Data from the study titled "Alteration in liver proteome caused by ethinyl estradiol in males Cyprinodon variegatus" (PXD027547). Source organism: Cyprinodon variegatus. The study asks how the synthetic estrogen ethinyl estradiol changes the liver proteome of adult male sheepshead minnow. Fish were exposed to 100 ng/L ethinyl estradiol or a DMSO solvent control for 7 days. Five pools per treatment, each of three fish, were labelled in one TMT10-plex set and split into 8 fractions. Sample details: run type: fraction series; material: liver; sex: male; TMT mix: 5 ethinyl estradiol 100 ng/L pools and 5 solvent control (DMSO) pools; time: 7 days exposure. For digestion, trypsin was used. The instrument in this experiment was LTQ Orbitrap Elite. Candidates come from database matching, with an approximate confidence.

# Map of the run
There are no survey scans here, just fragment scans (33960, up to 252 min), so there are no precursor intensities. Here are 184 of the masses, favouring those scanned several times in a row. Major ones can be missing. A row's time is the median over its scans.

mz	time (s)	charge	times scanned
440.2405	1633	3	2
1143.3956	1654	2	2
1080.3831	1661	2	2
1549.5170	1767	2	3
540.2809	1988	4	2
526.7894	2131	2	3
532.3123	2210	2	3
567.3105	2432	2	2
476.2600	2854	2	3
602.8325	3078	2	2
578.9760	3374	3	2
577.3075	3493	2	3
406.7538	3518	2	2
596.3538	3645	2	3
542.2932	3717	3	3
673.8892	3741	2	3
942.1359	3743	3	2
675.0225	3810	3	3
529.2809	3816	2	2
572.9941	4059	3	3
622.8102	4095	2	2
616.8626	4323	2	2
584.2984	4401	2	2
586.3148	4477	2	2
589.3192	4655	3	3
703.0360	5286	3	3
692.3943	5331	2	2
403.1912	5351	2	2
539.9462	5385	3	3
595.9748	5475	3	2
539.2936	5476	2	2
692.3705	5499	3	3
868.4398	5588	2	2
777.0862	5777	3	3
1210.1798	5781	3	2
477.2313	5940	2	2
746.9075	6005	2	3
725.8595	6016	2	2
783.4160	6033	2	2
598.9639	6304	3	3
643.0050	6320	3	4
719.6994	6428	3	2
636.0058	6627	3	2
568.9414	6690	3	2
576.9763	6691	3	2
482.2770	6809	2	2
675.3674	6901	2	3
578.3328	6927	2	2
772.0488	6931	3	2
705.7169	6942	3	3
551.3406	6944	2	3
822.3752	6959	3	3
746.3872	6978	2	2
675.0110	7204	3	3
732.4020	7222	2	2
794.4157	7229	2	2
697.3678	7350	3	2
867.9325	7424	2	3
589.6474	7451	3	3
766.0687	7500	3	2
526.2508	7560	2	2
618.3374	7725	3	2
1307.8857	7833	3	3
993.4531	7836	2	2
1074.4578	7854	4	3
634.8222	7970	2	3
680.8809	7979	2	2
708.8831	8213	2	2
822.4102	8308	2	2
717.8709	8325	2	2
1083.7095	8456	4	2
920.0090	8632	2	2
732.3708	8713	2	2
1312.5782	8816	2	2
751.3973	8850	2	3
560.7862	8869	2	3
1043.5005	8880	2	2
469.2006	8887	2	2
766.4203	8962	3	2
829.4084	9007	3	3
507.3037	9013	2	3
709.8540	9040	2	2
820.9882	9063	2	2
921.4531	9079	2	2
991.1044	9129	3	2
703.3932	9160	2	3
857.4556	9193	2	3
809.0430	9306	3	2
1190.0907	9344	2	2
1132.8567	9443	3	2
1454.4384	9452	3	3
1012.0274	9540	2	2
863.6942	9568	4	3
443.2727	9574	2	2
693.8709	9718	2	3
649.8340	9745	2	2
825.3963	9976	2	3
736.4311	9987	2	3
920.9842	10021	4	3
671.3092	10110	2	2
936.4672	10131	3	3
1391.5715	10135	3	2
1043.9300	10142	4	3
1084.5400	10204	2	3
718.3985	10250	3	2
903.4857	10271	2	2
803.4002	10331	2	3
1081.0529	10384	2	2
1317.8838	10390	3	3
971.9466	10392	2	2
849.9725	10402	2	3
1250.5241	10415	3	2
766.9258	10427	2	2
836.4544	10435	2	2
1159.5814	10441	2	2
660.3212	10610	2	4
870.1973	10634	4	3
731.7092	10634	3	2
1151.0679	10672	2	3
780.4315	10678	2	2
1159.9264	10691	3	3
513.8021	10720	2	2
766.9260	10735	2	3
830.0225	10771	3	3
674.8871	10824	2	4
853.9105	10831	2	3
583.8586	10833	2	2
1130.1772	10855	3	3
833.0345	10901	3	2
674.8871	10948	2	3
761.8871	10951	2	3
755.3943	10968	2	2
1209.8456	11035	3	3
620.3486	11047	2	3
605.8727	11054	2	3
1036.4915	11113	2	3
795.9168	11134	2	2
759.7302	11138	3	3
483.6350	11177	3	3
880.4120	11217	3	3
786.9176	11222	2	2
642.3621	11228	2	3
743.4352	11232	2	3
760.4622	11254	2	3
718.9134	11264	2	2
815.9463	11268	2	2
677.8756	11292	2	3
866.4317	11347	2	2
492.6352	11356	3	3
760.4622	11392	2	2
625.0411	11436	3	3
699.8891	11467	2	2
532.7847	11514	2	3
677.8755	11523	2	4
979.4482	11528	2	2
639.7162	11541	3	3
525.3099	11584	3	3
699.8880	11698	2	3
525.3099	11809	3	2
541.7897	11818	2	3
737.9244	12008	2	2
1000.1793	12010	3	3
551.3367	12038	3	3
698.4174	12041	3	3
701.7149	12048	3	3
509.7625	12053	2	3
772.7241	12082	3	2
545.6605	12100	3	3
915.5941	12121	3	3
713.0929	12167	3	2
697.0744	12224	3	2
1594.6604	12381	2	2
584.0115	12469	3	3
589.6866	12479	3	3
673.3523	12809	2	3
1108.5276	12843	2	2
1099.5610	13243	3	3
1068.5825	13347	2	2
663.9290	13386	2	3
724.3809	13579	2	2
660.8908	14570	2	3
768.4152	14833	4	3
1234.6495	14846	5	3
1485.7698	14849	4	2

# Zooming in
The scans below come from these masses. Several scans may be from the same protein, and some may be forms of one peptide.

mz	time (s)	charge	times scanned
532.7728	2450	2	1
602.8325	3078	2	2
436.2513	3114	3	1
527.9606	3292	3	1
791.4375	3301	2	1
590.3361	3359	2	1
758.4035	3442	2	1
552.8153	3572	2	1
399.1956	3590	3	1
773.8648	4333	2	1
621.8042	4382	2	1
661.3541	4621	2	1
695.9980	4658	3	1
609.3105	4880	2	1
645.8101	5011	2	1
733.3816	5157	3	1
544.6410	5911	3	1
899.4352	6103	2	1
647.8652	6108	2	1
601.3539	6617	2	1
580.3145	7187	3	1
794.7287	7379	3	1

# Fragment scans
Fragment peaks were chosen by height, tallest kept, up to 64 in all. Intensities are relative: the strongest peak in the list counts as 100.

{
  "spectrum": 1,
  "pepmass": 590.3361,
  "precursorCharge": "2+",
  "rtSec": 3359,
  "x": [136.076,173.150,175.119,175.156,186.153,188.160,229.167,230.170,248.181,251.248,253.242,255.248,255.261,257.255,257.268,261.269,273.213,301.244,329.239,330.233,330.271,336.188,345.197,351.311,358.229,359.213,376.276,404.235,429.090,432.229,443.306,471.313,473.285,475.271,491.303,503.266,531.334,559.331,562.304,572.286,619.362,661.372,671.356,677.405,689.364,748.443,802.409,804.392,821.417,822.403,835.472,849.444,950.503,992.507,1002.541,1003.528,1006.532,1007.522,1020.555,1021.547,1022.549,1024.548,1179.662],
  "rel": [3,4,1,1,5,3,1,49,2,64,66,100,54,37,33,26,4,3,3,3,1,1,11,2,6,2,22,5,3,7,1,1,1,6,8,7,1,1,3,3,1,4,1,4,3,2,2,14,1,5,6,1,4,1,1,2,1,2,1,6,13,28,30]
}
What each peak is: y_1 (376.276), y_2 (491.303), y_4 (677.405), y_5 (748.443), y_6 (835.472), b_1 (345.197), b_2 (432.229), b_3 (503.266), b_5 (689.364), b_6 (804.392), b_4-H2O (572.286), b_5-H2O (671.356), a_2 (404.235), a_3 (475.271), a_5 (661.372), p (1179.662), intact tag (230.170)
Proposed peptides:
- [+229.1629]-DSASVDK[+229.1629] | strong, 90%

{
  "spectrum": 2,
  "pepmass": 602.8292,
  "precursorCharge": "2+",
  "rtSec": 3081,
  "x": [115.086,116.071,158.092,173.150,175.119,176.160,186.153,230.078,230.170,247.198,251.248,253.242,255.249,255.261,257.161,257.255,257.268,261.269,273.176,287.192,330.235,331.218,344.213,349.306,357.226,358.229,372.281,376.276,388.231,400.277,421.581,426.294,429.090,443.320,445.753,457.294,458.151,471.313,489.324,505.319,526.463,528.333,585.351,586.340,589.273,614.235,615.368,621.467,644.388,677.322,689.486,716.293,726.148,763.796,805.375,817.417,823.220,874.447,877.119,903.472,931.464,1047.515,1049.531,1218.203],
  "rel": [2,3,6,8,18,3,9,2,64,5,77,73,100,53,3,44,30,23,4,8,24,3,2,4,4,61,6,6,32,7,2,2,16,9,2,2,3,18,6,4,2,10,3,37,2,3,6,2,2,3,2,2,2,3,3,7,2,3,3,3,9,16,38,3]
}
What each peak is: y_1 (175.119), y_4 (388.231), y_7 (677.322), y_8 (805.375), b_1 (287.192), b_2 (400.277), b_3 (528.333), b_4 (615.368), b_6 (817.417), b_7 (874.447), b_8 (931.464), y_1-NH3 (158.092), y_2-NH3 (257.161), a_2 (372.281), a_8 (903.472), intact tag (230.170)
Proposed peptides:
- [+229.1629]-GIQSSDGGVR | strong, 90%

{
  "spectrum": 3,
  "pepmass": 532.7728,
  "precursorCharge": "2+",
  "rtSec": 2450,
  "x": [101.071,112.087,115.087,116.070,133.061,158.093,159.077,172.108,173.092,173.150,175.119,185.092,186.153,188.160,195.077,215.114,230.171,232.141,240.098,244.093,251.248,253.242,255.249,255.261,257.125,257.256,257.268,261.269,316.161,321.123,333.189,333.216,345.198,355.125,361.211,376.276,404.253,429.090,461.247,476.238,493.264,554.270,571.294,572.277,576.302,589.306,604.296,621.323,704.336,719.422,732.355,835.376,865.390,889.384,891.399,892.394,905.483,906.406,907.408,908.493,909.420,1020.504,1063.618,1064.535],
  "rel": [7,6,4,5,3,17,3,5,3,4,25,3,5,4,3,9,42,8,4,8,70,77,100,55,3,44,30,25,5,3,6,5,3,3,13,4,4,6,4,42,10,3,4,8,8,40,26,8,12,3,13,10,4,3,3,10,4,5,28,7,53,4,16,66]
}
What each peak is: y_1 (175.119), y_2 (232.141), y_3 (333.189), y_4 (461.247), y_5 (589.306), y_6 (704.336), b_1 (361.211), b_2 (476.238), b_3 (604.296), b_4 (732.355), y_1-NH3 (158.093), y_2-NH3 (215.114), y_3-NH3 (316.161), y_5-H2O (571.294), y_5-NH3 (572.277), a_1 (333.216), a_3 (576.302), p (1064.535), Q immonium (101.071), R-NH3 immonium (112.087), intact tag (230.171)
Proposed peptides:
- [+229.1629]-MDQQTGR | very strong, 99%

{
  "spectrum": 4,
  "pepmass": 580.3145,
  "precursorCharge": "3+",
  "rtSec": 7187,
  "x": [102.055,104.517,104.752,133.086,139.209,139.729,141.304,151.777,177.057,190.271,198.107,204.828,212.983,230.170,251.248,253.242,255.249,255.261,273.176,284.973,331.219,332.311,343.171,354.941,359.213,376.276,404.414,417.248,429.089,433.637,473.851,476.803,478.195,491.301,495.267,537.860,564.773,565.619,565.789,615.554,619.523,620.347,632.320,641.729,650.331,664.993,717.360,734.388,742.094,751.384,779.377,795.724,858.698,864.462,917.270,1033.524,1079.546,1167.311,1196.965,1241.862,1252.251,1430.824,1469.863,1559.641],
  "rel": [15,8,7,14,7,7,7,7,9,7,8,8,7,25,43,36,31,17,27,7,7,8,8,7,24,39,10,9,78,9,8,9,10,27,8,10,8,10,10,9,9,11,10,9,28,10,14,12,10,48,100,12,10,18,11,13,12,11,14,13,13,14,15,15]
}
What each peak is: y_1 (376.276), y_2 (491.301), y_3 (620.347), y_4 (734.388), b_1 (359.213), b_4 (650.331), b_5 (779.377), y_4-NH3 (717.360), b_4-H2O (632.320), a_1 (331.219), a_5 (751.384), E immonium (102.055), intact tag (230.170)
Proposed peptides:
- [+229.1629]-EFGSEILNEDK[+229.1629] | very strong, 98%

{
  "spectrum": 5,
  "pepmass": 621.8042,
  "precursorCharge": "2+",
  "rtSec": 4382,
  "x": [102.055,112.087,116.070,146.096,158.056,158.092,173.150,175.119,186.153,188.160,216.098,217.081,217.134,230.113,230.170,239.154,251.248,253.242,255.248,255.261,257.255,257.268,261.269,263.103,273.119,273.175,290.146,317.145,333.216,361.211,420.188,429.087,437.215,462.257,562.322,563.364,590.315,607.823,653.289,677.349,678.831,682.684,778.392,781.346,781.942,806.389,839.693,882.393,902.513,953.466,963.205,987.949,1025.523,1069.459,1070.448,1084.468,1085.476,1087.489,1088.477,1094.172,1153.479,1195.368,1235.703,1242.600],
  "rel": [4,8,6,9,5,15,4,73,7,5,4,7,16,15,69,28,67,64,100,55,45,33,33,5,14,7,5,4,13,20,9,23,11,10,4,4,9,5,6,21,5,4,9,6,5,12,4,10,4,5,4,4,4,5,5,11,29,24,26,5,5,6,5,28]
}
What each peak is: y_1 (175.119), y_2 (290.146), y_3 (437.215), y_5 (653.289), y_6 (781.346), y_7 (882.393), b_1 (361.211), b_2 (462.257), b_3 (590.315), b_4 (677.349), b_5 (806.389), b_6 (953.466), y_1-NH3 (158.092), y_2-NH3 (273.119), y_3-NH3 (420.188), a_1 (333.216), a_3 (562.322), a_5 (778.392), p (1242.600), TQS internal (317.145), E immonium (102.055), R-NH3 immonium (112.087), intact tag (230.170)
Proposed peptides:
- [+229.1629]-MTQSEFDR | very strong, 99%

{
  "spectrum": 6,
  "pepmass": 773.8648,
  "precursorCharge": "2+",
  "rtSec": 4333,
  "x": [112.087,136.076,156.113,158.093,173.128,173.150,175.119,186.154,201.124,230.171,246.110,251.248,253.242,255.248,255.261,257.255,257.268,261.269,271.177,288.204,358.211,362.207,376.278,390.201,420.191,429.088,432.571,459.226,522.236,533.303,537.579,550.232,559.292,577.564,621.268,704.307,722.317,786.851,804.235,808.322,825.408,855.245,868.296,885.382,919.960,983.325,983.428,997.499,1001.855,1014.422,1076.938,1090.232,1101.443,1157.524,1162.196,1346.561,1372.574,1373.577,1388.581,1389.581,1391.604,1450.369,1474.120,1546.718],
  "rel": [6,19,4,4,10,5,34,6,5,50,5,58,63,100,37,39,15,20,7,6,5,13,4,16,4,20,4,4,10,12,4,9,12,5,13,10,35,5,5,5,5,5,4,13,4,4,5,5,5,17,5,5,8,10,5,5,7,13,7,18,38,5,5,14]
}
What each peak is: y_1 (175.119), y_2 (288.204), y_5 (533.303), y_7 (825.408), y_9 (997.499), y_10 (1157.524), b_1 (390.201), b_2 (550.232), b_3 (621.268), b_4 (722.317), b_5 (885.382), b_6 (1014.422), b_7 (1101.443), y_1-NH3 (158.093), y_2-NH3 (271.177), y_3-NH3 (358.211), b_4-H2O (704.307), a_1 (362.207), a_2 (522.236), p (1546.718), SAS internal (246.110), R-NH3 immonium (112.087), Y immonium (136.076), intact tag (230.171)
Proposed peptides:
- [+229.1629]-C[+57.0215]C[+57.0215]ATYESASLR | very strong, 99%

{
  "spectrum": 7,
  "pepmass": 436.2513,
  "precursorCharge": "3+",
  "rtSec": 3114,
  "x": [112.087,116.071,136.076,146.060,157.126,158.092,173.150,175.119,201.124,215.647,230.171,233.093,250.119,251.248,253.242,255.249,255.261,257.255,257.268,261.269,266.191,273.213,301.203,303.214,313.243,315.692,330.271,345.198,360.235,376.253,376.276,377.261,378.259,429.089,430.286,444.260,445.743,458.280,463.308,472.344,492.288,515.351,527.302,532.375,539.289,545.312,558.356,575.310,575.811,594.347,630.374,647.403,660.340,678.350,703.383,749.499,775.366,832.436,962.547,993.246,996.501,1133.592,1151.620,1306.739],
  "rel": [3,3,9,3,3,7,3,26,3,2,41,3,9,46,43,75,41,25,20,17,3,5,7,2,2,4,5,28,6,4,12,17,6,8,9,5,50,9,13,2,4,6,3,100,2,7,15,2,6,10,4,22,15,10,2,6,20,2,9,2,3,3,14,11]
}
What each peak is: y_1 (175.119), y_2 (532.375), y_3 (647.403), y_6 (962.547), b_1 (345.198), b_2 (458.280), b_3 (545.312), b_4 (660.340), b_5 (775.366), y_1-NH3 (158.092), y_2-NH3 (515.351), y_3-NH3 (630.374), y_3-NH3++ (315.692), y_5-NH3 (832.436), b_3-H2O (527.302), a_2 (430.286), p (1306.739), R-NH3 immonium (112.087), intact tag (230.171)
Proposed peptides:
- [+229.1629]-DISDN[+0.9840]K[+229.1629]R | very strong, 99%

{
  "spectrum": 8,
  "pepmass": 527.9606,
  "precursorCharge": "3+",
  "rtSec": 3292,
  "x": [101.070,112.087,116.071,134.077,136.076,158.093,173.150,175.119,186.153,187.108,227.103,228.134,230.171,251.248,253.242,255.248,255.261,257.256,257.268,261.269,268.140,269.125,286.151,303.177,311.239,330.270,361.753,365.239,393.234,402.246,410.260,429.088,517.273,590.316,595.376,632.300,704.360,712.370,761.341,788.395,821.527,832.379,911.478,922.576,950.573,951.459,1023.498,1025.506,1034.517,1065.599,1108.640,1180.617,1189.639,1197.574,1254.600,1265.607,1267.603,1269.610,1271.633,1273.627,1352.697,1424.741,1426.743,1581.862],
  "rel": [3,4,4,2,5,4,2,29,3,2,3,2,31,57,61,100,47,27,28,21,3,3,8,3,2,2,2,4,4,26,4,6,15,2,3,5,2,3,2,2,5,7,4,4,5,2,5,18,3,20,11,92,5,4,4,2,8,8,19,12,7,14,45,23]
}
What each peak is: y_1 (175.119), y_2 (303.177), y_3 (402.246), y_4 (517.273), y_5 (632.300), y_6 (761.341), y_7 (832.379), y_8 (1189.639), b_1 (393.234), b_3 (821.527), b_4 (950.573), b_5 (1065.599), b_6 (1180.617), y_1-NH3 (158.093), y_2-NH3 (286.151), a_1 (365.239), a_4 (922.576), p (1581.862), Q immonium (101.070), R-NH3 immonium (112.087), Y immonium (136.076), intact tag (230.171)
Proposed peptides:
- [+229.1629]-YK[+229.1629]AEDDVQR | very strong, 99%

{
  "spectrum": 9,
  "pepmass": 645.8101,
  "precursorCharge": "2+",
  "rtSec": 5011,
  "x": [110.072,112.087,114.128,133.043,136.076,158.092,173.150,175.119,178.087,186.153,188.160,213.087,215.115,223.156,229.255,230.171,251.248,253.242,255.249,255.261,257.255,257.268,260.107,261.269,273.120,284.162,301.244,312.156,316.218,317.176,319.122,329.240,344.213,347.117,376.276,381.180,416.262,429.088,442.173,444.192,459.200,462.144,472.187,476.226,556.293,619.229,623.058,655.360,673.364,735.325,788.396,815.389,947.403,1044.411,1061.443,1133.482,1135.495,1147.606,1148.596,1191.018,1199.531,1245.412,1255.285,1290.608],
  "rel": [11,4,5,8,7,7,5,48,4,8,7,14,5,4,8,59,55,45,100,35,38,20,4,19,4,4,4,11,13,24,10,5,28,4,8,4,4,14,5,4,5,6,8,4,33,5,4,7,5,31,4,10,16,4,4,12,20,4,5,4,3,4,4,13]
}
What each peak is: y_1 (175.119), y_3 (476.226), y_5 (735.325), y_7 (947.403), b_1 (344.213), b_3 (556.293), b_4 (655.360), b_5 (815.389), y_1-NH3 (158.092), y_2-NH3 (273.120), y_3-NH3 (459.200), y_4-NH3 (619.229), a_1 (316.218), p (1290.608), PDV internal (312.156), C[+57.0215]WD internal (462.144), PDVC[+57.0215] internal (472.187), R-NH3 immonium (112.087), C(cam) immonium (133.043), intact tag (230.171)
Proposed peptides:
- [+229.1629]-NPDVC[+57.0215]WDR | very strong, 98%

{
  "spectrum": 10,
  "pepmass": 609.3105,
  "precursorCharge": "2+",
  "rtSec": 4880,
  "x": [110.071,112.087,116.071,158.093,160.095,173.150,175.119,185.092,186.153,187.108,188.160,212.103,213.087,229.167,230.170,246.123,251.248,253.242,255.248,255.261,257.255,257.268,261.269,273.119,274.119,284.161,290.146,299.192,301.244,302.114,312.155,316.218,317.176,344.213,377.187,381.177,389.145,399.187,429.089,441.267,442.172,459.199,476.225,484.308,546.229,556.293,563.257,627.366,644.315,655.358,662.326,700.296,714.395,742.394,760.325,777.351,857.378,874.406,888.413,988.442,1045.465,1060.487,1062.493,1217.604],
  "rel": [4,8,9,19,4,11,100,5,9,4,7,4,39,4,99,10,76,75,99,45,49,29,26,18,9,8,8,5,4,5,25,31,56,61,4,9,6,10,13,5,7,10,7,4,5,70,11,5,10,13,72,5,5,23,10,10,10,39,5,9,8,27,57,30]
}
What each peak is: y_1 (175.119), y_2 (290.146), y_3 (476.225), y_4 (563.257), y_5 (662.326), y_6 (777.351), y_7 (874.406), b_1 (344.213), b_2 (441.267), b_3 (556.293), b_4 (655.358), b_5 (742.394), y_1-NH3 (158.093), y_2-NH3 (273.119), y_3-NH3 (459.199), y_4-NH3 (546.229), y_5-H2O (644.315), y_6-NH3 (760.325), y_7-NH3 (857.378), a_1 (316.218), a_4 (627.366), a_5 (714.395), p (1217.604), PDV internal (312.155), SWD internal (389.145), PDVS internal (399.187), PDVSWD internal (700.296), R-NH3 immonium (112.087), intact tag (230.170)
Proposed peptides:
- [+229.1629]-NPDVSWDR | very strong, 99%

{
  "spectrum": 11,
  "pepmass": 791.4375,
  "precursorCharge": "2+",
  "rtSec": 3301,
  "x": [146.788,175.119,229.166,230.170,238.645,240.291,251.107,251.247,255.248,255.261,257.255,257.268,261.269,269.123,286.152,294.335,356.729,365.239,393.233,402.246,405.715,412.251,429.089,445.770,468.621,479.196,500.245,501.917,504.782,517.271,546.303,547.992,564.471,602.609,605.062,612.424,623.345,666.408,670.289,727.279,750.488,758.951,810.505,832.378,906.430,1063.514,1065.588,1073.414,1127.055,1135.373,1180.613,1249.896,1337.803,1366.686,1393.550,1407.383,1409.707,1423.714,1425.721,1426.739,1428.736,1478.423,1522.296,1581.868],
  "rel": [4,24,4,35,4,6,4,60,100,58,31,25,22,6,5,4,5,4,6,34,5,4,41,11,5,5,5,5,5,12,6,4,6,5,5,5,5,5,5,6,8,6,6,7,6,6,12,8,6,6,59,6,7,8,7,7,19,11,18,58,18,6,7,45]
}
The same neutral mass as scan 8, in a different charge state and at about the same time. The peaks in common include that scan's b_1, b_5, b_6, y_1, y_3, y_4 and y_7.
What each peak is: y_1 (175.119), y_3 (402.246), y_4 (517.271), y_7 (832.378), b_1 (393.233), b_2 (750.488), b_5 (1065.588), b_6 (1180.613), y_2-NH3 (286.152), y_4-NH3 (500.245), a_1 (365.239), p (1581.868), intact tag (230.170)
Proposed peptides:
- [+229.1629]-YK[+229.1629]AEDDVQR | very strong, 98%

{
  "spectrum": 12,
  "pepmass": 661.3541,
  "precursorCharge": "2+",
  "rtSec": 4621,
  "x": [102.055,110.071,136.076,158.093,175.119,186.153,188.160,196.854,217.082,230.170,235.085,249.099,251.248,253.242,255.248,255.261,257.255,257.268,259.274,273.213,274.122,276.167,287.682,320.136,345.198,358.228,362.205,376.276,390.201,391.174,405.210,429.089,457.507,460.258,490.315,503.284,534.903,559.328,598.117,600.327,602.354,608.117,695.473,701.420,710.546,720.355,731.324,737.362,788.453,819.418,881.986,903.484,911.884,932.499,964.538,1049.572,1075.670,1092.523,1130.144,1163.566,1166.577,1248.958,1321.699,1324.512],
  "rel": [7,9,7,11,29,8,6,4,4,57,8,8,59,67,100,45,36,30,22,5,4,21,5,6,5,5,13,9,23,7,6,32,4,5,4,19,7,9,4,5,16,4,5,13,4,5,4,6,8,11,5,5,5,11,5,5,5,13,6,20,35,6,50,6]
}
What each peak is: y_1 (175.119), y_2 (276.167), y_3 (405.210), y_6 (720.355), y_7 (819.418), y_8 (932.499), b_1 (390.201), b_2 (503.284), b_3 (602.354), b_4 (701.420), b_5 (788.453), y_1-NH3 (158.093), a_1 (362.205), p (1321.699), E immonium (102.055), intact tag (230.170)
Proposed peptides:
- [+229.1629]-C[+57.0215]IVVSEETR | very strong, 98%

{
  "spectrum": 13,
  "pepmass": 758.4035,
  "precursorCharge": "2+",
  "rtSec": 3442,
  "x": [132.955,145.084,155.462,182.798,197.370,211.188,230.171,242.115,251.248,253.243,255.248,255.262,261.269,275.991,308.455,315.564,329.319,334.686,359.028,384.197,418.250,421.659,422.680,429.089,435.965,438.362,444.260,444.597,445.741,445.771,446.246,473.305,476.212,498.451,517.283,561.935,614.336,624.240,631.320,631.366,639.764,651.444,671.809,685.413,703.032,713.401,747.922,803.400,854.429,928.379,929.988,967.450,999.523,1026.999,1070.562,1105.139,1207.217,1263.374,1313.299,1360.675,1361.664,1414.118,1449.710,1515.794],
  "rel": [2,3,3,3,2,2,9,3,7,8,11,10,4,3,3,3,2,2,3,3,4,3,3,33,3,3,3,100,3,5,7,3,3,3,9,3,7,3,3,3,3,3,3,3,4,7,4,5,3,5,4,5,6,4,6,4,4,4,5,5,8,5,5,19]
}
What each peak is: y_8 (803.400), y_10 (999.523), y_11 (1070.562), b_2 (446.246), b_3 (517.283), b_4 (614.336), b_5 (713.401), y_6-H2O (631.320), a_2 (418.250), a_5 (685.413), p (1515.794), intact tag (230.171)
Proposed peptides:
- [+229.1629]-SEAPVPGSTQTGR | moderate, 70%
- none of these | very weak, 30%

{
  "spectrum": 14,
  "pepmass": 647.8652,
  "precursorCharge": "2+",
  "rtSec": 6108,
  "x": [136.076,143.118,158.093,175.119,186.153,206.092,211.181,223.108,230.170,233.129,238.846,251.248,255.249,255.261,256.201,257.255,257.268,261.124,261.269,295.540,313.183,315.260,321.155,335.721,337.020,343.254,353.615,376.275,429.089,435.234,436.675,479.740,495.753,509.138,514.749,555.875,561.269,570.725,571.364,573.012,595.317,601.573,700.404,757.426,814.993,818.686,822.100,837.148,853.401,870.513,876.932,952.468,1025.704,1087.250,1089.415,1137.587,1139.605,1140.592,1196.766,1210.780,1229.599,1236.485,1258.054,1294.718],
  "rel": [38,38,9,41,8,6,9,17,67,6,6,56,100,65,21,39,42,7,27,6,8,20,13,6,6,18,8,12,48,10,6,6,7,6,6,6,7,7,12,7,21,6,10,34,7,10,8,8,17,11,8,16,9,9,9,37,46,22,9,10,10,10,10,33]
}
What each peak is: y_1 (175.119), y_5 (595.317), y_7 (853.401), y_8 (952.468), b_1 (343.254), b_3 (571.364), b_4 (700.404), b_5 (757.426), b_6 (870.513), y_1-NH3 (158.093), y_2-NH3 (321.155), a_1 (315.260), p (1294.718), Y immonium (136.076), intact tag (230.170)
Proposed peptides:
- [+229.1629]-IVEEGLSYR | very strong, 99%

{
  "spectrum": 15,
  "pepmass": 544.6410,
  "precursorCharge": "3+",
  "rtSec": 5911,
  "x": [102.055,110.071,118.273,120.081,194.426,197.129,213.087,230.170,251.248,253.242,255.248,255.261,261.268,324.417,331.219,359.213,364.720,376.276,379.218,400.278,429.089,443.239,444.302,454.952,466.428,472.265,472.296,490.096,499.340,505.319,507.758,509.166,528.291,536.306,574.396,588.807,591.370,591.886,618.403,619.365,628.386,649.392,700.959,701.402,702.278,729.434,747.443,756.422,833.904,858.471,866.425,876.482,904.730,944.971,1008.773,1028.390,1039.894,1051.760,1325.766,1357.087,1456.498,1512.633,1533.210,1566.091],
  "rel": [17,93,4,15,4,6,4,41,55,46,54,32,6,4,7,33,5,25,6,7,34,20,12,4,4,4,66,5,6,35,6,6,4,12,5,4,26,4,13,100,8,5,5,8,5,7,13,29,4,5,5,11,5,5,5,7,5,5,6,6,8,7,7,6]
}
What each peak is: y_1 (376.276), y_2 (505.319), y_3 (618.403), y_4 (747.443), y_5 (876.482), b_1 (359.213), b_2 (472.296), b_3 (619.365), b_4 (756.422), b_5++ (443.239), b_6++ (507.758), y_4-H2O (729.434), y_5-H2O (858.471), a_1 (331.219), a_2 (444.302), a_3 (591.370), E immonium (102.055), H immonium (110.071), F immonium (120.081), intact tag (230.170)
Proposed peptides:
- [+229.1629]-ELFHEEIEK[+229.1629] | very strong, 99%

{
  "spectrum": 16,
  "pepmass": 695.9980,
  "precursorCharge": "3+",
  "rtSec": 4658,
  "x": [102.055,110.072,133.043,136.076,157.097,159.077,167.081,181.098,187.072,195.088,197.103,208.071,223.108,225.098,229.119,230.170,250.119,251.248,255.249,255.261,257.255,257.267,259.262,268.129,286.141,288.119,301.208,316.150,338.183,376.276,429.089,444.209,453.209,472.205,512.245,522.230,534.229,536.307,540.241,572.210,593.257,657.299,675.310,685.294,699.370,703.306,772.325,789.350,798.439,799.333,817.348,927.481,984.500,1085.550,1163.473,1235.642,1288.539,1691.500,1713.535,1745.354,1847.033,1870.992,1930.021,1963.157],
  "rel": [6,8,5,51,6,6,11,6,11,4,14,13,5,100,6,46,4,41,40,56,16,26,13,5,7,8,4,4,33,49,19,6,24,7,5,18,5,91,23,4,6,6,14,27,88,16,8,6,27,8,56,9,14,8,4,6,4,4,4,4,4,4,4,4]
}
What each peak is: y_1 (376.276), y_2 (536.307), y_3 (699.370), y_4 (798.439), y_5 (927.481), y_6 (984.500), y_7 (1085.550), b_2 (225.098), b_3 (338.183), b_4 (453.209), b_5 (540.241), b_6 (703.306), b_7 (817.348), b_12 (1288.539), b_5-H2O (522.230), b_6-H2O (685.294), b_7-H2O (799.333), a_2 (197.103), a_5 (512.245), a_6 (675.310), a_7 (789.350), TG internal (159.077), GE internal (187.072), ID internal (229.119), PST-H2O internal (268.129), PST internal (286.141), TGE internal (288.119), IDS internal (316.150), PSTGE internal (472.205), E immonium (102.055), H immonium (110.072), C(cam) immonium (133.043), Y immonium (136.076), intact tag (230.170)
Proposed peptides:
- SHIDSYNPSTGEVYC[+57.0215]K[+229.1629] | very strong, 99%

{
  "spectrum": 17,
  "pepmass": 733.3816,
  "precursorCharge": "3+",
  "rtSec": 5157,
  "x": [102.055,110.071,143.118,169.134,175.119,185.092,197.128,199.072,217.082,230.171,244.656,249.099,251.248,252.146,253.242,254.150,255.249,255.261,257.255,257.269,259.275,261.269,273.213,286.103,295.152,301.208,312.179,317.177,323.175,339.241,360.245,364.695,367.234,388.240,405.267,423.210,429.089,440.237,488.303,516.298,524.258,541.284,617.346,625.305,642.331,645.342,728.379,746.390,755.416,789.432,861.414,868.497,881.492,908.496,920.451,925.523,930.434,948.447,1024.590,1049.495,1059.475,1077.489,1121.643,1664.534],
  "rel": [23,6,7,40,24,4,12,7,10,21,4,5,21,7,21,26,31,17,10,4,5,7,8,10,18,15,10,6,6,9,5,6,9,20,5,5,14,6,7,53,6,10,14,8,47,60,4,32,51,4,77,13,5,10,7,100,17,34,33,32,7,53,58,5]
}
What each peak is: y_1 (175.119), y_2 (312.179), y_3 (440.237), y_4 (541.284), y_5 (642.331), y_6 (755.416), y_7 (868.497), y_8 (925.523), y_9 (1024.590), y_10 (1121.643), b_1 (301.208), b_2 (388.240), b_3 (516.298), b_4 (645.342), b_5 (746.390), b_6 (861.414), b_7 (948.447), b_8 (1077.489), y_2-NH3 (295.152), y_3-NH3 (423.210), y_4-NH3 (524.258), y_5-NH3 (625.305), y_8-NH3 (908.496), b_5-H2O (728.379), b_7-H2O (930.434), b_8-H2O (1059.475), a_1 (273.213), a_2 (360.245), a_3 (488.303), a_4 (617.346), a_7 (920.451), a_8 (1049.495), PV-CO internal (169.134), PV internal (197.128), TN[+0.9840]-H2O internal (199.072), TN[+0.9840] internal (217.082), PVG internal (254.150), PVGI internal (367.234), E immonium (102.055), H immonium (110.071), intact tag (230.171)
Proposed peptides:
- [+229.1629]-ASQETN[+0.9840]SEPVGILTTQHR | very strong, 99%

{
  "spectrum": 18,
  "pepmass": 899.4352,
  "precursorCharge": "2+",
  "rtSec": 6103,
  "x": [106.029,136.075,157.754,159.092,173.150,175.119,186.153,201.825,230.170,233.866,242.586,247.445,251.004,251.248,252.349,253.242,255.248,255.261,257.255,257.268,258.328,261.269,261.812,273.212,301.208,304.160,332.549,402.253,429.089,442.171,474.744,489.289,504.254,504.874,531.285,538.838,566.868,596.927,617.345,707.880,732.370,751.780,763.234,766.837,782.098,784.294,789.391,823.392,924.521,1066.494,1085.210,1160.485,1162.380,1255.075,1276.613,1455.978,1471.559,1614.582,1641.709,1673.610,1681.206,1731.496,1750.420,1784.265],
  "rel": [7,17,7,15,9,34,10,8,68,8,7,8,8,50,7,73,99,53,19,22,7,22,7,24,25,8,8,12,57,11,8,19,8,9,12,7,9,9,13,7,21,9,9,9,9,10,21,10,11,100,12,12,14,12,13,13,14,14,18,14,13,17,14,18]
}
What each peak is: y_1 (175.119), y_4 (531.285), y_6 (823.392), y_8 (1066.494), b_1 (301.208), b_2 (402.253), b_3 (489.289), b_4 (617.345), b_5 (732.370), b_6 (789.391), a_1 (273.212), Y immonium (136.075), W immonium (159.092), intact tag (230.170)
Proposed peptides:
- [+229.1629]-ATSQN[+0.9840]GWYEENLR | strong, 90%

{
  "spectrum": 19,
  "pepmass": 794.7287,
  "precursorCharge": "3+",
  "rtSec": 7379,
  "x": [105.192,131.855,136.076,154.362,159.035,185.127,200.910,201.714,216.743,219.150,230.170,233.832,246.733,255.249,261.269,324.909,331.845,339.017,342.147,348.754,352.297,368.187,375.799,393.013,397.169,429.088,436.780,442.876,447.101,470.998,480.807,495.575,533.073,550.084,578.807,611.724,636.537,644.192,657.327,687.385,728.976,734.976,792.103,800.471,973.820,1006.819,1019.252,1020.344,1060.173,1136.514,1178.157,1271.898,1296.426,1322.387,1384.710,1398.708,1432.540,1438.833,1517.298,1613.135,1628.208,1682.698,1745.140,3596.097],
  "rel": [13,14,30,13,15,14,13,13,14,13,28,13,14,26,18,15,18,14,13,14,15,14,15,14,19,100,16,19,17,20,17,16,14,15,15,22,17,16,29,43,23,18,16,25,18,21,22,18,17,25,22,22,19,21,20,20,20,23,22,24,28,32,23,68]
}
What each peak is: y_10 (1136.514), b_4 (687.385), b_5 (800.471), Y immonium (136.076), intact tag (230.170)
Proposed peptides:
- [+229.1629]-ELQSIYPADPSEASPYETR | weak, 50%
- none of these | weak, 50%

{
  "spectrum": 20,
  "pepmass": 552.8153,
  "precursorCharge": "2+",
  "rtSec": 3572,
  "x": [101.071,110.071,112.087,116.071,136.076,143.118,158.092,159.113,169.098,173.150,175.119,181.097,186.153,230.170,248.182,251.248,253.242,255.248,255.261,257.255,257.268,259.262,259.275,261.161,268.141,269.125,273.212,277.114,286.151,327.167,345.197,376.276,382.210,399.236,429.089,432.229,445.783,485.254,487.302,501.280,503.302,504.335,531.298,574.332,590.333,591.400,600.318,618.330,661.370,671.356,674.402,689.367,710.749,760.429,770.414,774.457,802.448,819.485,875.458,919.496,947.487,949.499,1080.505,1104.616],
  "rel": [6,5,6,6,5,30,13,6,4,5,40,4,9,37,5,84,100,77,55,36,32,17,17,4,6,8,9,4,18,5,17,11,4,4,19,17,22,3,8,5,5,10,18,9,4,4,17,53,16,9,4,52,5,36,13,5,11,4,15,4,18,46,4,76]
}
What each peak is: y_1 (175.119), y_4 (487.302), y_5 (574.332), y_7 (760.429), b_1 (345.197), b_2 (432.229), b_3 (531.298), b_4 (618.330), b_5 (689.367), b_6 (802.448), y_1-NH3 (158.092), y_2-NH3 (286.151), y_3-NH3 (399.236), b_4-H2O (600.318), b_5-H2O (671.356), a_3 (503.302), a_4 (590.333), a_5 (661.370), a_6 (774.457), p (1104.616), Q immonium (101.071), R-NH3 immonium (112.087), intact tag (230.170)
Proposed peptides:
- [+229.1629]-DSVSAIQR | very strong, 99%

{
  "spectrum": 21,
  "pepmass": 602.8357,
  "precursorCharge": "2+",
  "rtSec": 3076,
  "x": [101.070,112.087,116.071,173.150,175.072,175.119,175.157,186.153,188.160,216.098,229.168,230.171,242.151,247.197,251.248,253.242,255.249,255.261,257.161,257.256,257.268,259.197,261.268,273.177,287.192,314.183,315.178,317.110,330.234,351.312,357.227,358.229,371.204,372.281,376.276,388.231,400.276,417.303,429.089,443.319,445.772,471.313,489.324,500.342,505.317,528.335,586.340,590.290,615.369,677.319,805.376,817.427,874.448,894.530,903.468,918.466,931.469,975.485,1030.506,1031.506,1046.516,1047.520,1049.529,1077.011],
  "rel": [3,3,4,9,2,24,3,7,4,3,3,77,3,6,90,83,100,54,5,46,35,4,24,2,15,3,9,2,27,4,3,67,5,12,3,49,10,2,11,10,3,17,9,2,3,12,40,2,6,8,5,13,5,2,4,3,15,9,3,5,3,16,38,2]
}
Same precursor as scan 2 and at about the same time. Shared peaks include that scan's b_4, b_6, b_7, b_8, y_1, y_4, y_7 and y_8.
What each peak is: y_1 (175.119), y_4 (388.231), y_6 (590.290), y_7 (677.319), y_8 (805.376), y_9 (918.466), b_1 (287.192), b_2 (400.276), b_3 (528.335), b_4 (615.369), b_6 (817.427), b_7 (874.448), b_8 (931.469), y_2-NH3 (257.161), y_3-NH3 (314.183), y_4-NH3 (371.204), a_1 (259.197), a_2 (372.281), a_3 (500.342), Q immonium (101.070), R-NH3 immonium (112.087), intact tag (230.171)
Proposed peptides:
- [+229.1629]-GIQSSDGGVR | strong, 90%

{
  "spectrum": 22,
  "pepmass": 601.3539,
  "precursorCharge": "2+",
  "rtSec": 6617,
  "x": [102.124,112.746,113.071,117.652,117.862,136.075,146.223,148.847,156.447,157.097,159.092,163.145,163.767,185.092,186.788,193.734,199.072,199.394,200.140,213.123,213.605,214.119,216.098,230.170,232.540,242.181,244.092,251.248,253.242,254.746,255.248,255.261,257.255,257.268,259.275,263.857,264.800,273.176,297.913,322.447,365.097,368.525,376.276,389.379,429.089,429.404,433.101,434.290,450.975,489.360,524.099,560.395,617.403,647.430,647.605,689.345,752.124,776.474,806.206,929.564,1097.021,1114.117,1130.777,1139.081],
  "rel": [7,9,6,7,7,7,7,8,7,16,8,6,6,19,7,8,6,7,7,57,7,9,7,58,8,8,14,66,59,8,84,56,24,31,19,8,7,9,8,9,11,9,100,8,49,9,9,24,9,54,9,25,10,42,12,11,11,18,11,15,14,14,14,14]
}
What each peak is: y_1 (376.276), y_2 (489.360), y_3 (560.395), y_4 (647.430), y_5 (776.474), b_2 (213.123), intact tag (230.170)
Proposed peptides:
- [+42.0106]-AVVNESALK[+229.1629] | very strong, 99%

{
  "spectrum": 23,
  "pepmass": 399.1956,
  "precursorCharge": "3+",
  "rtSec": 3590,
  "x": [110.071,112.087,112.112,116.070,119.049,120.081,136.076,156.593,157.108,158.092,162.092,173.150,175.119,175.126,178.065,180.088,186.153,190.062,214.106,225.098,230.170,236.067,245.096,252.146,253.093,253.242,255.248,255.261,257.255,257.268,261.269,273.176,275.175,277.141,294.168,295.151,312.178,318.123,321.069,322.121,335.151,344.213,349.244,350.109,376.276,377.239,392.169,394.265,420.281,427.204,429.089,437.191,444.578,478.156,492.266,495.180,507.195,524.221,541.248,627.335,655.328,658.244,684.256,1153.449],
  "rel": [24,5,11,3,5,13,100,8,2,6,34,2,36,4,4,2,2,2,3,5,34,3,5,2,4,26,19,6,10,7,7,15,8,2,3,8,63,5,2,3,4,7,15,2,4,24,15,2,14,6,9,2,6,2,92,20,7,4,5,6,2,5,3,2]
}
What each peak is: y_1 (175.119), y_2 (312.178), y_2++ (156.593), y_3 (427.204), y_3++ (214.106), y_4 (541.248), b_1 (377.239), b_2 (492.266), b_3 (655.328), y_1-H2O (157.108), y_1-NH3 (158.092), y_2-H2O (294.168), y_2-NH3 (295.151), y_4-NH3 (524.221), a_1 (349.244), a_3 (627.335), DH-CO internal (225.098), DH internal (253.093), H immonium (110.071), R-NH3 immonium (112.087), F immonium (120.081), Y immonium (136.076), intact tag (230.170)
Proposed peptides:
- [+229.1629]-FDYNDHR | very strong, 99%

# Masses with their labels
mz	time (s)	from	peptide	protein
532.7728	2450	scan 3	[+229.1629]-MDQQTGR	Heterogeneous nuclear ribonucleoprotein A/B (A0A3Q2DCI7)
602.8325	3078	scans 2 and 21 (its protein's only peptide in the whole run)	[+229.1629]-GIQSSDGGVR	Engulfment and cell motility 3 (A0A3Q2E2X0) (rests on one peptide)
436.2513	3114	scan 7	[+229.1629]-DISDN[+0.9840]K[+229.1629]R	Heat shock protein 8 (A0A3Q2C716)
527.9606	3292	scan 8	[+229.1629]-YK[+229.1629]AEDDVQR	Heat shock protein 8 (A0A3Q2C716)
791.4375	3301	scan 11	[+229.1629]-YK[+229.1629]AEDDVQR	Heat shock protein 8 (A0A3Q2C716)
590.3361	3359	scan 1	[+229.1629]-DSASVDK[+229.1629]	Heterogeneous nuclear ribonucleoprotein A/B (A0A3Q2DCI7)
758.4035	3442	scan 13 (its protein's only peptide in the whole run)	[+229.1629]-SEAPVPGSTQTGR (uncertain)	Ciliary neurotrophic factor (A0A3Q2GB87), if the peptide is right (rests on one peptide)
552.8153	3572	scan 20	[+229.1629]-DSVSAIQR	Carnitine O-acetyltransferase (A0A3Q2CZ23)
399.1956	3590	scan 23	[+229.1629]-FDYNDHR	Cytochrome P450, family 2, subfamily N, polypeptide 13 (A0A3Q2GJ50)
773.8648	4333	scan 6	[+229.1629]-C[+57.0215]C[+57.0215]ATYESASLR	Carnitine O-acetyltransferase (A0A3Q2CZ23)
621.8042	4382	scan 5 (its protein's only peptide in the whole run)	[+229.1629]-MTQSEFDR	Endophilin-B1 (A0A3Q2CW76) (rests on one peptide)
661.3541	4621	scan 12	[+229.1629]-C[+57.0215]IVVSEETR	Bifunctional coenzyme A synthase (A0A3Q2DHN4)
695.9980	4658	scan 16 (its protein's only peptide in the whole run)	SHIDSYNPSTGEVYC[+57.0215]K[+229.1629]	Aldehyde dehydrogenase 8 family, member A1 (A0A3Q2C7C0) (rests on one peptide)
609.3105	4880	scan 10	[+229.1629]-NPDVSWDR	Cytochrome c oxidase subunit NDUFA4 (A0A3Q2DK13)
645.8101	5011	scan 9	[+229.1629]-NPDVC[+57.0215]WDR	a variant or close relative of Cytochrome c oxidase subunit NDUFA4 (A0A3Q2DK13)
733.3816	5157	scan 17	[+229.1629]-ASQETN[+0.9840]SEPVGILTTQHR	Carnitine O-acetyltransferase (A0A3Q2CZ23)
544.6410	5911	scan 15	[+229.1629]-ELFHEEIEK[+229.1629]	Cytochrome P450, family 2, subfamily N, polypeptide 13 (A0A3Q2GJ50)
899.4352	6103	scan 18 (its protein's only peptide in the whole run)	[+229.1629]-ATSQN[+0.9840]GWYEENLR	Sushi domain-containing protein (A0A3Q2FMZ8) (rests on one peptide)
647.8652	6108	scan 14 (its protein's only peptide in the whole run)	[+229.1629]-IVEEGLSYR	Ribosomal RNA processing 12 homolog (A0A3Q2CC08) (rests on one peptide)
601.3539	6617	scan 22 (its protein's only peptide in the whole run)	[+42.0106]-AVVNESALK[+229.1629]	Tumor susceptibility 101a (A0A3Q2CNV0) (rests on one peptide)
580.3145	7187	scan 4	[+229.1629]-EFGSEILNEDK[+229.1629]	Bifunctional coenzyme A synthase (A0A3Q2DHN4)
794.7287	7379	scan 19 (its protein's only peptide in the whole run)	[+229.1629]-ELQSIYPADPSEASPYETR (uncertain)	Phosphoribosylformylglycinamidine synthase (A0A3Q2CY86), if the peptide is right (rests on one peptide)

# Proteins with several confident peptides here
- Scans 1 and 3: 2 peptides of Heterogeneous nuclear ribonucleoprotein A/B (A0A3Q2DCI7). These scans cover residues 96-102 and 113-119 of its 321 residues.
- Scans 4 and 12: 2 peptides of Bifunctional coenzyme A synthase (A0A3Q2DHN4). These scans cover residues 280-288 and 405-415 of its 559 residues.
- Scans 6, 17 and 20: 3 peptides of Carnitine O-acetyltransferase (A0A3Q2CZ23). These scans cover residues 248-265, 283-290 and 457-467 of its 635 residues.
- Scans 7, 8 and 11: 2 peptides of Heat shock protein 8 (A0A3Q2C716). These scans cover residues 252-258 and 525-533 of its 646 residues.
- Scans 9 and 10: 2 peptides of Cytochrome c oxidase subunit NDUFA4 (A0A3Q2DK13) or of its close relatives.
- Scans 15 and 23: 2 peptides of Cytochrome P450, family 2, subfamily N, polypeptide 13 (A0A3Q2GJ50). These scans cover residues 197-203 and 252-260 of its 497 residues.